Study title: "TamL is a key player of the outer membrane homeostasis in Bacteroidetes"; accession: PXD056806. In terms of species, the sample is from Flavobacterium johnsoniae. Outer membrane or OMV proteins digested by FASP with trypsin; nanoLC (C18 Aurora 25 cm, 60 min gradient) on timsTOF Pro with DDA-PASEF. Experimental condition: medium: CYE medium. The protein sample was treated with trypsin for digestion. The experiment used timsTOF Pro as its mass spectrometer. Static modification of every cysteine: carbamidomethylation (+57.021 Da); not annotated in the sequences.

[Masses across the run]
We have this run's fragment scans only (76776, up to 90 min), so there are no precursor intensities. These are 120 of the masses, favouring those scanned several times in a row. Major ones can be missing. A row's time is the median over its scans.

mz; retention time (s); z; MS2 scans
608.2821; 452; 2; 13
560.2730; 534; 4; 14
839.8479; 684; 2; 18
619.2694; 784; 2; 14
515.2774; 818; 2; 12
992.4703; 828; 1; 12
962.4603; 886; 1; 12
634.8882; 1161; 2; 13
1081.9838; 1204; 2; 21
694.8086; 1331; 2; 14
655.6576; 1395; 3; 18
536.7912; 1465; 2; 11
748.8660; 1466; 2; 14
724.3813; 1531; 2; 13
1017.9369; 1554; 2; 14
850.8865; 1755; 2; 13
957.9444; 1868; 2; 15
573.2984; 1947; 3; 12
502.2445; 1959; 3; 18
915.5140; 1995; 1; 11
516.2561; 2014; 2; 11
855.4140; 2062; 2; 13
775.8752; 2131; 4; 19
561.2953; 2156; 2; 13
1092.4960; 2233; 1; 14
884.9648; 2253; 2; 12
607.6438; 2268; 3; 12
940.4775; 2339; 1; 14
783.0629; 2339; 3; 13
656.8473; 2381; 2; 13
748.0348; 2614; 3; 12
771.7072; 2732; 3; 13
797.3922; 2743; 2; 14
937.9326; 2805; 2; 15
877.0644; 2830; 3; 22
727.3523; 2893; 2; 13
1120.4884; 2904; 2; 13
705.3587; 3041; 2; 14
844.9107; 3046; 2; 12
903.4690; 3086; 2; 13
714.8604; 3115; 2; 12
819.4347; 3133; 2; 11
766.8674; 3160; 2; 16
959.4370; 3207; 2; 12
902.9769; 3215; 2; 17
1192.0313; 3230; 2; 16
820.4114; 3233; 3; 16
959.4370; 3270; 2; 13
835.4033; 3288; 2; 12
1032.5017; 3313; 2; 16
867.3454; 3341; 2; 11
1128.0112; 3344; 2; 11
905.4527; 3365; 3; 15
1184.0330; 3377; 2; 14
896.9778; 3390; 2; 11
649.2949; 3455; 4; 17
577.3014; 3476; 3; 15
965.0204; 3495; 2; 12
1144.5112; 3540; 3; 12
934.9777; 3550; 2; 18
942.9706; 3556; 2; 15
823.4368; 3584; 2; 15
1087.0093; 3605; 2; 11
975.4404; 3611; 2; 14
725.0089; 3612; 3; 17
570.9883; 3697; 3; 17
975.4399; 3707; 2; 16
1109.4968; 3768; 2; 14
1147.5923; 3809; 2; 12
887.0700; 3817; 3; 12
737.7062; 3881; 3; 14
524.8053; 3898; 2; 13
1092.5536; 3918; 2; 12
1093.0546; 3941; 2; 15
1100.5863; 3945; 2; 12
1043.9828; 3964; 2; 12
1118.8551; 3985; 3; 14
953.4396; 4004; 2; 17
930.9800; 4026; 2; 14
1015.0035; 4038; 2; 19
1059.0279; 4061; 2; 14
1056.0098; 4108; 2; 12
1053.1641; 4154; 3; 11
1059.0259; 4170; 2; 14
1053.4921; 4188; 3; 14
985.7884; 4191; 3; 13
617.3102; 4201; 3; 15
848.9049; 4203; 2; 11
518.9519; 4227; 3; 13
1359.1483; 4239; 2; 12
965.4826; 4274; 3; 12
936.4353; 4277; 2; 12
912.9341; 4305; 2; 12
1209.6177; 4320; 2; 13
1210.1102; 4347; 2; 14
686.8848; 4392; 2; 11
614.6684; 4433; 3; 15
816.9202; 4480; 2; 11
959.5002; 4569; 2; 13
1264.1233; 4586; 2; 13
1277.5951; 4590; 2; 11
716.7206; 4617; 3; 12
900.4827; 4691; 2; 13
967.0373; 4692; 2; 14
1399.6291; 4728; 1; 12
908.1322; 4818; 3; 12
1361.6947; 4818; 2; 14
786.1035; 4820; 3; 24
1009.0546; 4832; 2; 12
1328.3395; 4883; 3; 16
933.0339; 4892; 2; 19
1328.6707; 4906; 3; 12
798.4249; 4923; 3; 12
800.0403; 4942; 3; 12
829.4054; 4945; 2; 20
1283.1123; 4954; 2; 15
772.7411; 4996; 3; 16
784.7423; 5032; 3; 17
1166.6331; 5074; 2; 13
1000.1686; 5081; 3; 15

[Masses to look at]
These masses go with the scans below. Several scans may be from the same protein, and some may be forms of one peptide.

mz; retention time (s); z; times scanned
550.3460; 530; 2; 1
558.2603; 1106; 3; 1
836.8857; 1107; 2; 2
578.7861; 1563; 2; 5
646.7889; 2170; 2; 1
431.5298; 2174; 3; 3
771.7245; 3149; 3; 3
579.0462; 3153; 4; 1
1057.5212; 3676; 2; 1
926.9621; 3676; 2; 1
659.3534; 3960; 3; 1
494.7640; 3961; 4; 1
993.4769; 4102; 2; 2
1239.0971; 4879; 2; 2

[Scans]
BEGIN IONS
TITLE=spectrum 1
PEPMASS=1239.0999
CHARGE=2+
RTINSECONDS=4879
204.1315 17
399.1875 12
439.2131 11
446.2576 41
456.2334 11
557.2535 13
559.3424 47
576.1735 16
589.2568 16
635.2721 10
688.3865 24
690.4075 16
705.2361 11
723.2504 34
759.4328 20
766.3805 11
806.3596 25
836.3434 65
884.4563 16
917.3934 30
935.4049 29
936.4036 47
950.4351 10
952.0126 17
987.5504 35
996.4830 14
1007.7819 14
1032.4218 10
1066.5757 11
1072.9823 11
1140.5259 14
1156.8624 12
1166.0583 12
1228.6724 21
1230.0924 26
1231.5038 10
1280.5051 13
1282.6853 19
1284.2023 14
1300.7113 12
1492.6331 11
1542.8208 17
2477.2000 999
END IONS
First choice: EDDSEFLVDQAEINLAEIEIGK, 90%
From: Putative membrane protein (SAMN05444388_104212, A0A1M5ML25)
Peak identities:
m/z 2477.2000: parent
m/z 836.3434: b7
m/z 559.3424: y5
m/z 446.2576: y4
m/z 723.2504: b6
m/z 917.3934: b8-H2O
m/z 935.4049: b8
m/z 1230.0924: parent-H2O++
m/z 688.3865: y6
m/z 1228.6724: y11
m/z 759.4328: y7
m/z 1282.6853: y12-NH3
m/z 204.1315: y2
m/z 1542.8208: y14
m/z 576.1735: b5
m/z 1166.0583: y21-NH3++
m/z 705.2361: b6-H2O
m/z 1231.5038: b11-H2O
m/z 1032.4218: b9-H2O

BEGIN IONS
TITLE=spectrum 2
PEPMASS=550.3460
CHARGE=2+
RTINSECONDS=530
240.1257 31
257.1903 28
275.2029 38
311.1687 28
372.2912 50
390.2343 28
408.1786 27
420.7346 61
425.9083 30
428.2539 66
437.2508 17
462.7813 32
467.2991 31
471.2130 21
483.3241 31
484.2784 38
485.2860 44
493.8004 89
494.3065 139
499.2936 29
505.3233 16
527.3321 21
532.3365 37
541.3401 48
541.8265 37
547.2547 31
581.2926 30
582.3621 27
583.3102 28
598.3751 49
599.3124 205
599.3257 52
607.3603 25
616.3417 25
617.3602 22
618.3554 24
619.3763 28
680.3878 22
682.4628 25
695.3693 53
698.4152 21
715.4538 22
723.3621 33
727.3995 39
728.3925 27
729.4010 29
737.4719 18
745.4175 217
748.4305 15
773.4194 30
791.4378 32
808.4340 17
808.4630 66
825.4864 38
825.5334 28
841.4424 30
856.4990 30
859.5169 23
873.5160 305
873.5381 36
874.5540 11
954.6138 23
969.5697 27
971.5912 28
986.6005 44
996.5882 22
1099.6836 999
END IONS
First choice: LLKQNLDKK, 99%
From: Putative membrane protein (SAMN05444388_104212, A0A1M5ML25)
Peak identities:
m/z 1099.6836: parent
m/z 873.5160: y7
m/z 745.4175: y6
m/z 493.8004: y8++
m/z 428.2539: y7-H2O++
m/z 808.4630: b7-NH3
m/z 541.3401: parent-H2O++
m/z 485.2860: y8-NH3++
m/z 986.6005: y8
m/z 727.3995: y6-H2O
m/z 275.2029: y2
m/z 825.4864: b7
m/z 541.8265: parent-NH3++
m/z 483.3241: b4
m/z 856.4990: y7-NH3
m/z 390.2343: y3
m/z 728.3925: y6-NH3
m/z 969.5697: y8-NH3
m/z 617.3602: y5

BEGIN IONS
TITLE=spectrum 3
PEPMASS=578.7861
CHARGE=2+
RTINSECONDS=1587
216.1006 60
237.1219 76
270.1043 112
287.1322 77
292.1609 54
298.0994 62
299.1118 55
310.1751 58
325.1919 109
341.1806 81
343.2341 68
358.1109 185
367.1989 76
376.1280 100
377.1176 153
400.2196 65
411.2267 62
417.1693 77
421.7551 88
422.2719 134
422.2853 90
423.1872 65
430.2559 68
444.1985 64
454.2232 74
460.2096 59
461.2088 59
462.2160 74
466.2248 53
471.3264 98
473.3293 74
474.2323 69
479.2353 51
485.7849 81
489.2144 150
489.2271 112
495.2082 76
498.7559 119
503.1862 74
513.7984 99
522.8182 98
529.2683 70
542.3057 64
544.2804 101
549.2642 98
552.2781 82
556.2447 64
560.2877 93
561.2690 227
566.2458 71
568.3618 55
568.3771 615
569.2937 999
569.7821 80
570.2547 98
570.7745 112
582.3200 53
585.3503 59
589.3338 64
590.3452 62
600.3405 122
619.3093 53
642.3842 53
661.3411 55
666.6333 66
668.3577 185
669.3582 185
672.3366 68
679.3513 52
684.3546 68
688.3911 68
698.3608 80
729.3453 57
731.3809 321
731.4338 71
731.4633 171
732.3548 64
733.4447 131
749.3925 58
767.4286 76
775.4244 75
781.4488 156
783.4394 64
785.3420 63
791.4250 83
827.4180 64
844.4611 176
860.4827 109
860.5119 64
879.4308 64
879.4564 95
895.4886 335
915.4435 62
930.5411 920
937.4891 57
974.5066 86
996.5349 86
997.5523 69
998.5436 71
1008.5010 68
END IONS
First choice: CTNLVGTTYK, 99%
From: Phospholipid/glycerol acyltransferase (Fjoh_0969, A5FLB1)
Peak identities:
m/z 569.2937: y5
m/z 895.4886: y8
m/z 358.1109: b3-H2O
m/z 668.3577: y6
m/z 781.4488: y7
m/z 489.2144: b4
m/z 376.1280: b3
m/z 996.5349: y9
m/z 569.7821: parent-H2O++
m/z 423.1872: internal GTTY
m/z 411.2267: y3
m/z 310.1751: y2
Probably co-isolated: ILAQYPPVKK, charge 2, m/z 578.86; its peaks: y4 471.3264, b5 589.3338, b7 783.4394, y8 930.5411

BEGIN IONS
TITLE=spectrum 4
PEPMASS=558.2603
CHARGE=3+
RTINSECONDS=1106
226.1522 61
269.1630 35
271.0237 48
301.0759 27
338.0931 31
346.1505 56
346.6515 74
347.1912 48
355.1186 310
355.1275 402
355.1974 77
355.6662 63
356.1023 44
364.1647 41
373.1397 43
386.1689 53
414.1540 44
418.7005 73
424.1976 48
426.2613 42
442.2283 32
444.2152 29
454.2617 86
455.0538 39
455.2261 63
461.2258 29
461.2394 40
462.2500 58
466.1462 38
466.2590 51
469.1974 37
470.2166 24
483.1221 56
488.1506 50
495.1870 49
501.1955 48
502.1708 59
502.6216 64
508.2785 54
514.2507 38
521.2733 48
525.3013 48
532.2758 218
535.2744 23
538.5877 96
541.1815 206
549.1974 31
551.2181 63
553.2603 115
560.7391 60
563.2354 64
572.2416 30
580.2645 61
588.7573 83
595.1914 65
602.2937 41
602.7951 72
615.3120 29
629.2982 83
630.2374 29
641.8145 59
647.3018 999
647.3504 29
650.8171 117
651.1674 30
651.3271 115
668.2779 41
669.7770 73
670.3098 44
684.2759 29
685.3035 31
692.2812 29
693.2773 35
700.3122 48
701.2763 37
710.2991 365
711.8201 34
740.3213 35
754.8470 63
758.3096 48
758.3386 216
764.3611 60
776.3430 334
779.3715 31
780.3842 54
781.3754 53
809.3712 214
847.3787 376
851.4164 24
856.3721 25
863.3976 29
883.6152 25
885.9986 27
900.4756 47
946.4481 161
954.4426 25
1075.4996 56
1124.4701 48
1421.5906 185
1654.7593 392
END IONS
First choice: QEDPKEVAEDANEAK, 99%
From: Putative membrane protein (SAMN05444388_104212, A0A1M5ML25)
Peak identities:
m/z 647.3018: y6
m/z 355.1275: b3-H2O
m/z 847.3787: y8
m/z 710.2991: b6-NH3
m/z 776.3430: y7
m/z 532.2758: y5
m/z 758.3386: y7-H2O
m/z 809.3712: b7-NH3
m/z 946.4481: y9
m/z 650.8171: y12++
m/z 629.2982: y6-H2O
m/z 355.1974: internal PKE
m/z 580.2645: b5-H2O
m/z 641.8145: y12-H2O++
m/z 1075.4996: y10
m/z 386.1689: internal ANEA
m/z 347.1912: y3
m/z 424.1976: y8++
m/z 525.3013: internal PKEVA
m/z 1124.4701: b10-NH3
m/z 356.1023: b3-NH3
m/z 373.1397: b3
m/z 364.1647: b6++
m/z 602.2937: y11++
m/z 461.2394: y4
m/z 444.2152: y4-NH3

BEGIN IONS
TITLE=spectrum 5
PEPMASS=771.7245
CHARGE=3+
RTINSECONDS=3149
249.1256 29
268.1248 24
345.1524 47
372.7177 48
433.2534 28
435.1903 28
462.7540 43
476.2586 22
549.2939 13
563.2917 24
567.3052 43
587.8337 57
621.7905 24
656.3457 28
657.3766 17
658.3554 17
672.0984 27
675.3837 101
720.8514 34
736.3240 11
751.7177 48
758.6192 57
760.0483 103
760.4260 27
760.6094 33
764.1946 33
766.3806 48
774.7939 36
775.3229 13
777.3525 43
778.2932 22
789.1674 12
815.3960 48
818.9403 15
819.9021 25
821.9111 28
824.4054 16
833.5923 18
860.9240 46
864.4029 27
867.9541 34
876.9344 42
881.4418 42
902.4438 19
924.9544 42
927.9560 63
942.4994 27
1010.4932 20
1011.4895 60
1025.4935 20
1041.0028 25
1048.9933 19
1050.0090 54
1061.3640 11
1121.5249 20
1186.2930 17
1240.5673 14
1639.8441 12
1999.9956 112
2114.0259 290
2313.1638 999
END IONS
First choice: AKNFTLPTSLTEEGQEEYKK, 99%
From: Putative membrane protein (SAMN05444388_104212, A0A1M5ML25)
Peak identities:
m/z 2313.1638: parent
m/z 2114.0259: y18
m/z 1999.9956: y17
m/z 675.3837: b6
m/z 1011.4895: b18-NH3++
m/z 587.8337: b11++
m/z 567.3052: y4
m/z 881.4418: y7
m/z 720.8514: y12++
m/z 864.4029: y7-NH3
m/z 942.4994: b9-H2O
m/z 819.9021: y14++
m/z 1010.4932: y8
m/z 1121.5249: y9-H2O
m/z 1048.9933: y18-NH3++
m/z 657.3766: b6-H2O
m/z 658.3554: b6-NH3
m/z 824.4054: y6
m/z 1240.5673: y10
m/z 549.2939: y4-H2O

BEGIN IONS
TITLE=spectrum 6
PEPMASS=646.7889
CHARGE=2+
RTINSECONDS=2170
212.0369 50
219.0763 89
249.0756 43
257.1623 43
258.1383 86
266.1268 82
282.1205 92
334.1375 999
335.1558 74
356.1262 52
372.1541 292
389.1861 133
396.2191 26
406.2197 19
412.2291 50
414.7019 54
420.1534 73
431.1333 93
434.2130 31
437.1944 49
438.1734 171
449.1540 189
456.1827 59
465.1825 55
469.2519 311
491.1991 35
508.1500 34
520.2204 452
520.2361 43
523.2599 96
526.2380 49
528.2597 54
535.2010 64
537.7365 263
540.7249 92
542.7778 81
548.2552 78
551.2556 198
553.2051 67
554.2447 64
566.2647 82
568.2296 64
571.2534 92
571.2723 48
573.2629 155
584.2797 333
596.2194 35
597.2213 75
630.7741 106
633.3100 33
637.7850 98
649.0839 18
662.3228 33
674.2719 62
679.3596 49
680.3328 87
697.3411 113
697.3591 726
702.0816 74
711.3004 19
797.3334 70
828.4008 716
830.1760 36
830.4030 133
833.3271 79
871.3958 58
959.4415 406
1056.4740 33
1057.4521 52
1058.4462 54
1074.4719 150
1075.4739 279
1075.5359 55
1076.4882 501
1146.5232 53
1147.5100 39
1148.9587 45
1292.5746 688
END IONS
First choice: FADMMIDGHQK, 99%
From: Putative membrane protein (SAMN05444388_104212, A0A1M5ML25)
Peak identities:
m/z 334.1375: b3
m/z 697.3591: y6
m/z 828.4008: y7
m/z 1292.5746: parent
m/z 959.4415: y8
m/z 584.2797: y5
m/z 469.2519: y4
m/z 537.7365: y9++
m/z 449.1540: internal ADMM
m/z 438.1734: internal DGHQ
m/z 573.2629: y10++
m/z 1074.4719: y9
m/z 637.7850: parent-H2O++
m/z 680.3328: y6-NH3
m/z 566.2647: y5-H2O
m/z 465.1825: b4
m/z 414.7019: y7++
m/z 1058.4462: y9-NH3 isotope
m/z 1057.4521: y9-NH3
m/z 412.2291: y3
m/z 679.3596: y6-H2O
m/z 257.1623: y2-H2O
m/z 491.1991: internal DMMI
m/z 596.2194: b5
m/z 1056.4740: y9-H2O

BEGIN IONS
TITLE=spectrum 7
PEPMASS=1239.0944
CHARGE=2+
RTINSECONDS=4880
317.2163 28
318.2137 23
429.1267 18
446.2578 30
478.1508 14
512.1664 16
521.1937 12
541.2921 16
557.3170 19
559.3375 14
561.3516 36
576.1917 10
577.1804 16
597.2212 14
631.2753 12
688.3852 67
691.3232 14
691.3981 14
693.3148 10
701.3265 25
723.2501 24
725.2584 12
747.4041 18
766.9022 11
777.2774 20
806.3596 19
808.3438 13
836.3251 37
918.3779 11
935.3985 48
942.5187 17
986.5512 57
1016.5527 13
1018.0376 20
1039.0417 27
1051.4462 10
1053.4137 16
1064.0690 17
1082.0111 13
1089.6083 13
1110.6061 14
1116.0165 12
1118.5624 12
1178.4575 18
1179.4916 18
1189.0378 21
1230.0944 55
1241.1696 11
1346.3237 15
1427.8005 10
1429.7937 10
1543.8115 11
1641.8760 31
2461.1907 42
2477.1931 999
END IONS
Same precursor as scan 1 and at about the same time. Recurring here: that scan's b6, b7, b8, y4, y5 and y6.
First choice: EDDSEFLVDQAEINLAEIEIGK, 90%
From: Putative membrane protein (SAMN05444388_104212, A0A1M5ML25)
Peak identities:
m/z 2477.1931: parent
m/z 688.3852: y6
m/z 986.5512: y9
m/z 1230.0944: parent-H2O++
m/z 935.3985: b8
m/z 836.3251: b7
m/z 1641.8760: y15
m/z 446.2578: y4
m/z 317.2163: y3
m/z 723.2501: b6
m/z 429.1267: b4-H2O
m/z 942.5187: y17-H2O++
m/z 559.3375: y5
m/z 1427.8005: y13

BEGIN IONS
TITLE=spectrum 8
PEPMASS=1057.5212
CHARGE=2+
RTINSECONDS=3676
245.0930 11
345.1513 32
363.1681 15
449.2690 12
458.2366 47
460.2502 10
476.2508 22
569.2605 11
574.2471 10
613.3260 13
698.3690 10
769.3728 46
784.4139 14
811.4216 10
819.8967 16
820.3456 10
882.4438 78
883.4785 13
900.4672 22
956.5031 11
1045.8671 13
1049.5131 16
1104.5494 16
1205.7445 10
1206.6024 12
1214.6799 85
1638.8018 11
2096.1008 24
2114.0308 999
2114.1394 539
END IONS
First choice: NFTLPTSLTEEGQEEYKK, 60%
From: Putative membrane protein (SAMN05444388_104212, A0A1M5ML25), if the peptide is right
Peak identities:
m/z 2114.0308: parent
m/z 458.2366: b4-H2O
m/z 345.1513: b3-H2O
m/z 476.2508: b4
m/z 1104.5494: b10
m/z 819.8967: y14++
m/z 363.1681: b3
m/z 245.0930: b2-NH3
m/z 1638.8018: y14

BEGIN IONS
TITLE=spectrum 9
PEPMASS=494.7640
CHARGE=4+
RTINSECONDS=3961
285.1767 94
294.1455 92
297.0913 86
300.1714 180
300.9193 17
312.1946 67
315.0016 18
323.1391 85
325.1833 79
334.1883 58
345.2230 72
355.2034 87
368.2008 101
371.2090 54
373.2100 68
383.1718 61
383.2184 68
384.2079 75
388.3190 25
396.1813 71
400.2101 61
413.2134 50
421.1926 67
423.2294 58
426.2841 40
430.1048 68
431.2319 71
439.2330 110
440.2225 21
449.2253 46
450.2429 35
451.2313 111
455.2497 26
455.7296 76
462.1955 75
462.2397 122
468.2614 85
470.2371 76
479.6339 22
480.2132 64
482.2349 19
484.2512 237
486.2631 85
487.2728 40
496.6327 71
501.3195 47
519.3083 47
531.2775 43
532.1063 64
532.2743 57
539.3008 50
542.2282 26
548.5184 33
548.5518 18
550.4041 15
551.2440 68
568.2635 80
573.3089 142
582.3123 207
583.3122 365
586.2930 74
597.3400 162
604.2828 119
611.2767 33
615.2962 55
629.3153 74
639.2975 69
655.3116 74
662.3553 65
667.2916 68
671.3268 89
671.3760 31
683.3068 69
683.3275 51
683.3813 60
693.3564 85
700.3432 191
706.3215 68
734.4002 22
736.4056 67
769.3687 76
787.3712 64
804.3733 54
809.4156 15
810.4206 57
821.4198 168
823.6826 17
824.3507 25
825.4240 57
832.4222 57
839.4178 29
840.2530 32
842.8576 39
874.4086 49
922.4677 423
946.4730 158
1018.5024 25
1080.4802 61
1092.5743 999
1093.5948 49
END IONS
First choice: LWATNNIAGLTSHLEHAK, 99%
From: Putative membrane protein (SAMN05444388_104212, A0A1M5ML25)
Peak identities:
m/z 1092.5743: y10
m/z 922.4677: y8
m/z 484.2512: y4
m/z 582.3123: y11++
m/z 700.3432: b6
m/z 300.1714: b2
m/z 821.4198: y7
m/z 597.3400: y5
m/z 573.3089: y11-H2O++
m/z 451.2313: internal LEHA
m/z 439.2330: internal LTSH
m/z 355.2034: y3
m/z 586.2930: b5
m/z 683.3068: b6-NH3
m/z 371.2090: b3
m/z 413.2134: internal NNIA
m/z 734.4002: y6

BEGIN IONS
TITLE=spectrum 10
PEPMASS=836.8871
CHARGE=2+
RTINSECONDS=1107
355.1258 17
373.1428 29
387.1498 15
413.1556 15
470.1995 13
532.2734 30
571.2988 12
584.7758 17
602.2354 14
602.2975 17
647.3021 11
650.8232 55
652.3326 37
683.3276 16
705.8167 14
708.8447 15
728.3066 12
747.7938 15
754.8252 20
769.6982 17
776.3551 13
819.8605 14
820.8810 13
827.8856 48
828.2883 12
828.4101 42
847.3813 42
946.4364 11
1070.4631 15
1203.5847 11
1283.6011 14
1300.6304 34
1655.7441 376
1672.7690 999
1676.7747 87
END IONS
Same neutral mass as scan 4, at another charge and at about the same time. Shared peaks include scan 4's b3, y5, y6, y7, y8, y9, y11++ and y12++.
First choice: QEDPKEVAEDANEAK, 99%
From: Putative membrane protein (SAMN05444388_104212, A0A1M5ML25)
Peak identities:
m/z 1672.7690: parent
m/z 650.8232: y12++
m/z 827.8856: parent-H2O++
m/z 847.3813: y8
m/z 1300.6304: y12
m/z 532.2734: y5
m/z 373.1428: b3
m/z 754.8252: b14-H2O++
m/z 355.1258: b3-H2O
m/z 602.2975: y11++
m/z 1283.6011: y12-NH3
m/z 776.3551: y7
m/z 728.3066: b13++
m/z 647.3021: y6
m/z 1203.5847: y11
m/z 946.4364: y9

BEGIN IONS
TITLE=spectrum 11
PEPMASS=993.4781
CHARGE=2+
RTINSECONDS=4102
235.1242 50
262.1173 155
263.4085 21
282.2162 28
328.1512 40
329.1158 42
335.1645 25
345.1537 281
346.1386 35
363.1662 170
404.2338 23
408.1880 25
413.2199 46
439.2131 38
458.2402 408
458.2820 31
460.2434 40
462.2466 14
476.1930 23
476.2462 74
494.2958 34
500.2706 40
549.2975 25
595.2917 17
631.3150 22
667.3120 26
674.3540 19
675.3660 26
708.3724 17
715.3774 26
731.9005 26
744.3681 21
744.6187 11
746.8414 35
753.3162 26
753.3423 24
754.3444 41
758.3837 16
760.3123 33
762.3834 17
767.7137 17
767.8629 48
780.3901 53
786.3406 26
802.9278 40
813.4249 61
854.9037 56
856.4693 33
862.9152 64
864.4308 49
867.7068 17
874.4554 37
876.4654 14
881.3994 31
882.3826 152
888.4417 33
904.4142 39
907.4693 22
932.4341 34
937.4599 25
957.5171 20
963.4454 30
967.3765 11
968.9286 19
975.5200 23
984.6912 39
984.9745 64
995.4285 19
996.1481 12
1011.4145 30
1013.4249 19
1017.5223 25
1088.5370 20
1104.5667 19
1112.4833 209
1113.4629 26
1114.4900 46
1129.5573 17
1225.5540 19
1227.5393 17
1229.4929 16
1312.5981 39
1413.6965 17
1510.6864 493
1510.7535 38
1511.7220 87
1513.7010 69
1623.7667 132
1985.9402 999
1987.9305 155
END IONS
First choice: NFTLPTSLTEEGQEEYK, 99%
From: Putative membrane protein (SAMN05444388_104212, A0A1M5ML25)
Peak identities:
m/z 1985.9402: parent
m/z 1510.6864: y13
m/z 458.2402: b4-H2O
m/z 345.1537: b3-H2O
m/z 1112.4833: y9
m/z 363.1662: b3
m/z 262.1173: b2
m/z 882.3826: y7
m/z 1623.7667: y14
m/z 476.2462: b4
m/z 862.9152: y15++
m/z 984.9745: parent-NH3++
m/z 500.2706: internal PTSLT
m/z 1312.5981: y11
m/z 439.2131: y3
m/z 874.4554: b8
m/z 346.1386: b3-NH3
m/z 746.8414: y13-H2O++
m/z 856.4693: b8-H2O
m/z 1011.4145: y8
m/z 753.3423: y6
m/z 975.5200: b9
m/z 744.3681: b7-NH3
m/z 957.5171: b9-H2O
m/z 674.3540: b6
m/z 1225.5540: y10
m/z 1104.5667: b10

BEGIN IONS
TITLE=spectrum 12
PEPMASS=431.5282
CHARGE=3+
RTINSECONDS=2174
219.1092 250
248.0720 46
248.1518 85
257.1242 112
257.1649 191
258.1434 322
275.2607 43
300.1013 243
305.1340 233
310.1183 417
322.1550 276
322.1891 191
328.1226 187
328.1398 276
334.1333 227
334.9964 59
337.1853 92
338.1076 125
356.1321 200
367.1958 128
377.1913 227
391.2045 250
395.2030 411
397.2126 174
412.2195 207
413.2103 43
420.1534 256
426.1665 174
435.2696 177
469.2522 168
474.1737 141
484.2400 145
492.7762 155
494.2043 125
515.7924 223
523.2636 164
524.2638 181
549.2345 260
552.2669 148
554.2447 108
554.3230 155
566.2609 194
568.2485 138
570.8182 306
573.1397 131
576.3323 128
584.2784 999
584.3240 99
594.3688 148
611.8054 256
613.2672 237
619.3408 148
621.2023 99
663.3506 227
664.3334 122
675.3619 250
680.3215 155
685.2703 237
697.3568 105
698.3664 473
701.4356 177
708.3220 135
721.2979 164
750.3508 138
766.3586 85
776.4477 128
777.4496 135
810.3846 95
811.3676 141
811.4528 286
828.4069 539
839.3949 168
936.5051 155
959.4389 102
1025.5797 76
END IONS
The same neutral mass as scan 6, in a different charge state and at about the same time. The peaks in common include that scan's b3, y4, y5, y6, y7 and y8.
First choice: FADMMIDGHQK, 99%
From: Putative membrane protein (SAMN05444388_104212, A0A1M5ML25)
Peak identities:
m/z 584.2784: y5
m/z 828.4069: y7
m/z 395.2030: y3-NH3
m/z 258.1434: y2-NH3
m/z 219.1092: b2
m/z 334.1333: b3
m/z 566.2609: y5-H2O
m/z 469.2522: y4
m/z 680.3215: y6-NH3
m/z 811.3676: y7-NH3
m/z 697.3568: y6
m/z 959.4389: y8
m/z 810.3846: y7-H2O

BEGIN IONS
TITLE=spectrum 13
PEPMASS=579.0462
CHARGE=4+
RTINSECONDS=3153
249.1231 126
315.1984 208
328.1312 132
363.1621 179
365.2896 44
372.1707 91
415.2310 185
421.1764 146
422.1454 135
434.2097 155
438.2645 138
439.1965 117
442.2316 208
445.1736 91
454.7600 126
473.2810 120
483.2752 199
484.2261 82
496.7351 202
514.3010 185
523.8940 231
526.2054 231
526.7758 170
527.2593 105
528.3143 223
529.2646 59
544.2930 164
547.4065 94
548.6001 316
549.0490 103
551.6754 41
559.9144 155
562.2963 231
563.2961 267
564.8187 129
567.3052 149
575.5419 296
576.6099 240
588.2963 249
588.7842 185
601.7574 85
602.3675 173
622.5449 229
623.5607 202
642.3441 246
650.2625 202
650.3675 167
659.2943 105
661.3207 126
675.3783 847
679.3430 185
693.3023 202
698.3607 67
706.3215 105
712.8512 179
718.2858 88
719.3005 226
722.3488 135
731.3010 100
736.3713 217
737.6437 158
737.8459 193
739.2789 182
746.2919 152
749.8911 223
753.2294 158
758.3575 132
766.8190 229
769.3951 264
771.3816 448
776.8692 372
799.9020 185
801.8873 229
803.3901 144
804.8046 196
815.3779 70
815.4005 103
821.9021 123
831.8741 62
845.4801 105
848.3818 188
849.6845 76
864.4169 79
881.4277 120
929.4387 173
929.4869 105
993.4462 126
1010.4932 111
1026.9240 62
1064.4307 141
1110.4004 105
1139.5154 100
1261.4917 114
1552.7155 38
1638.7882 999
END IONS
The same neutral mass as scan 5, in a different charge state and at about the same time. Shared peaks include scan 5's b6, y4, y7 and y8.
First choice: AKNFTLPTSLTEEGQEEYKK, 90%
From: Putative membrane protein (SAMN05444388_104212, A0A1M5ML25)
Peak identities:
m/z 1638.7882: y14
m/z 675.3783: b6
m/z 771.3816: y13++
m/z 562.2963: b5
m/z 736.3713: b14-H2O++
m/z 496.7351: y8-H2O++
m/z 679.3430: y5-NH3
m/z 363.1621: internal NFT
m/z 929.4387: b17-H2O++
m/z 544.2930: b5-H2O
m/z 567.3052: y4
m/z 438.2645: y3
m/z 993.4462: y8-NH3
m/z 881.4277: y7
m/z 1010.4932: y8
m/z 1139.5154: y9
m/z 864.4169: y7-NH3

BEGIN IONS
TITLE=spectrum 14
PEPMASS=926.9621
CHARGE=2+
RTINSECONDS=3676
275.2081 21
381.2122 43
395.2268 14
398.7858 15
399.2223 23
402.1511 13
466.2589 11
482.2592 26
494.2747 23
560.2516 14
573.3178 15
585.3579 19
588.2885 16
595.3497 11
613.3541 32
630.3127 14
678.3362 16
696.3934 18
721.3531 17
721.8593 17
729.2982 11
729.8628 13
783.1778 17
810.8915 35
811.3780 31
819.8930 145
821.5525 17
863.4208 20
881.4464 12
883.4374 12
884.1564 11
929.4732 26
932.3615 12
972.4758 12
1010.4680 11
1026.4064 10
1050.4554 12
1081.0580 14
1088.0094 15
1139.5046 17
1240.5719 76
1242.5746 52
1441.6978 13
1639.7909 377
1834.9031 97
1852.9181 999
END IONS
Relative to scan 5, this peptide measures about 460.24 Da lighter. The peaks in common include that scan's y7, y10 and y14++.
First choice: TLPTSLTEEGQEEYKK, 90%
From: Putative membrane protein (SAMN05444388_104212, A0A1M5ML25)
Peak identities:
m/z 1852.9181: parent
m/z 819.8930: y14++
m/z 1240.5719: y10
m/z 810.8915: y14-H2O++
m/z 613.3541: b6
m/z 811.3780: y14-NH3++
m/z 482.2592: b5-H2O
m/z 399.2223: internal LPTS
m/z 275.2081: y2
m/z 863.4208: y7-H2O
m/z 585.3579: a6
m/z 696.3934: b7-H2O
m/z 1139.5046: y9
m/z 678.3362: y5-H2O
m/z 395.2268: b4-H2O
m/z 972.4758: b9
m/z 881.4464: y7
m/z 595.3497: b6-H2O
m/z 1010.4680: y8

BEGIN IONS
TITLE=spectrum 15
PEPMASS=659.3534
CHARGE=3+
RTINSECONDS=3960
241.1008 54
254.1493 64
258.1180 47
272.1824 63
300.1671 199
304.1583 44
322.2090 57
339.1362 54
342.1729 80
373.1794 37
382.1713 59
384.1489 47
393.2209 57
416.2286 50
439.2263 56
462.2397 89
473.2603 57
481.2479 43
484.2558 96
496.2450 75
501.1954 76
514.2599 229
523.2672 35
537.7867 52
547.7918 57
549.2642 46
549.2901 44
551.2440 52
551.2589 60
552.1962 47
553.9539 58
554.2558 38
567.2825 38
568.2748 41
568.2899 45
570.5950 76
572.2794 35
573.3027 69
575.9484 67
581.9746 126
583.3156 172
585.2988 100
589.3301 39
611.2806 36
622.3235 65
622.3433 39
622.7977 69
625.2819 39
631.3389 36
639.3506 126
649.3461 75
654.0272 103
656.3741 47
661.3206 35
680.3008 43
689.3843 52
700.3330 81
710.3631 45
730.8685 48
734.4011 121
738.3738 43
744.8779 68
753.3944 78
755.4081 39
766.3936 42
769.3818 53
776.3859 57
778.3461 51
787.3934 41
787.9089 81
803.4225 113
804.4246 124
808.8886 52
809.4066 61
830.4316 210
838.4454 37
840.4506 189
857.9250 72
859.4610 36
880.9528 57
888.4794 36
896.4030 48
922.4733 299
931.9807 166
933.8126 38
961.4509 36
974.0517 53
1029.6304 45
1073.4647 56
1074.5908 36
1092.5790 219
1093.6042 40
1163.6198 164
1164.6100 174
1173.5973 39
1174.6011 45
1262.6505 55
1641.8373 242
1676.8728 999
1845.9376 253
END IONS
Same neutral mass as scan 9, in a different charge state and at about the same time. The peaks in common include that scan's b2, b6, y4, y6, y8 and y10.
First choice: LWATNNIAGLTSHLEHAK, 99%
From: Putative membrane protein (SAMN05444388_104212, A0A1M5ML25)
Peak identities:
m/z 1676.8728: y16
m/z 922.4733: y8
m/z 1845.9376: y17-NH3
m/z 1092.5790: y10
m/z 830.4316: y16-NH3++
m/z 300.1671: b2
m/z 931.9807: y17++
m/z 1163.6198: y11
m/z 734.4011: y6
m/z 803.4225: y15++
m/z 484.2558: y4
m/z 700.3330: b6
m/z 573.3027: y11-H2O++
m/z 537.7867: y10-H2O++
m/z 568.2899: b5-H2O

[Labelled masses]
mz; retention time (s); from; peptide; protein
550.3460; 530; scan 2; LLKQNLDKK; Putative membrane protein (A0A1M5ML25)
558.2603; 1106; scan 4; QEDPKEVAEDANEAK; Putative membrane protein (A0A1M5ML25)
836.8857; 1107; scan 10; QEDPKEVAEDANEAK; Putative membrane protein (A0A1M5ML25)
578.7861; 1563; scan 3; CTNLVGTTYK; Phospholipid/glycerol acyltransferase (A5FLB1)
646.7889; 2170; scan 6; FADMMIDGHQK; Putative membrane protein (A0A1M5ML25)
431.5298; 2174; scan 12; FADMMIDGHQK; Putative membrane protein (A0A1M5ML25)
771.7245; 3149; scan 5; AKNFTLPTSLTEEGQEEYKK; Putative membrane protein (A0A1M5ML25)
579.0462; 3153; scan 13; AKNFTLPTSLTEEGQEEYKK; Putative membrane protein (A0A1M5ML25)
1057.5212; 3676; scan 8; NFTLPTSLTEEGQEEYKK (uncertain); Putative membrane protein (A0A1M5ML25), if the peptide is right
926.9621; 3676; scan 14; TLPTSLTEEGQEEYKK; Putative membrane protein (A0A1M5ML25)
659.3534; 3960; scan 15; LWATNNIAGLTSHLEHAK; Putative membrane protein (A0A1M5ML25)
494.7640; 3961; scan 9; LWATNNIAGLTSHLEHAK; Putative membrane protein (A0A1M5ML25)
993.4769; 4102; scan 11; NFTLPTSLTEEGQEEYK; Putative membrane protein (A0A1M5ML25)
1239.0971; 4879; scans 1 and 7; EDDSEFLVDQAEINLAEIEIGK; Putative membrane protein (A0A1M5ML25)

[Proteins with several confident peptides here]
- Scans 1, 2, 4, 5, 6, 7, 9, 10, 11, 12, 13, 14 and 15: 8 peptides of Putative membrane protein (SAMN05444388_104212, A0A1M5ML25). These scans cover residues 30-44, 52-73, 108-127, 140-150 and 169-195 of its 195 residues. Scan 8 may belong here too.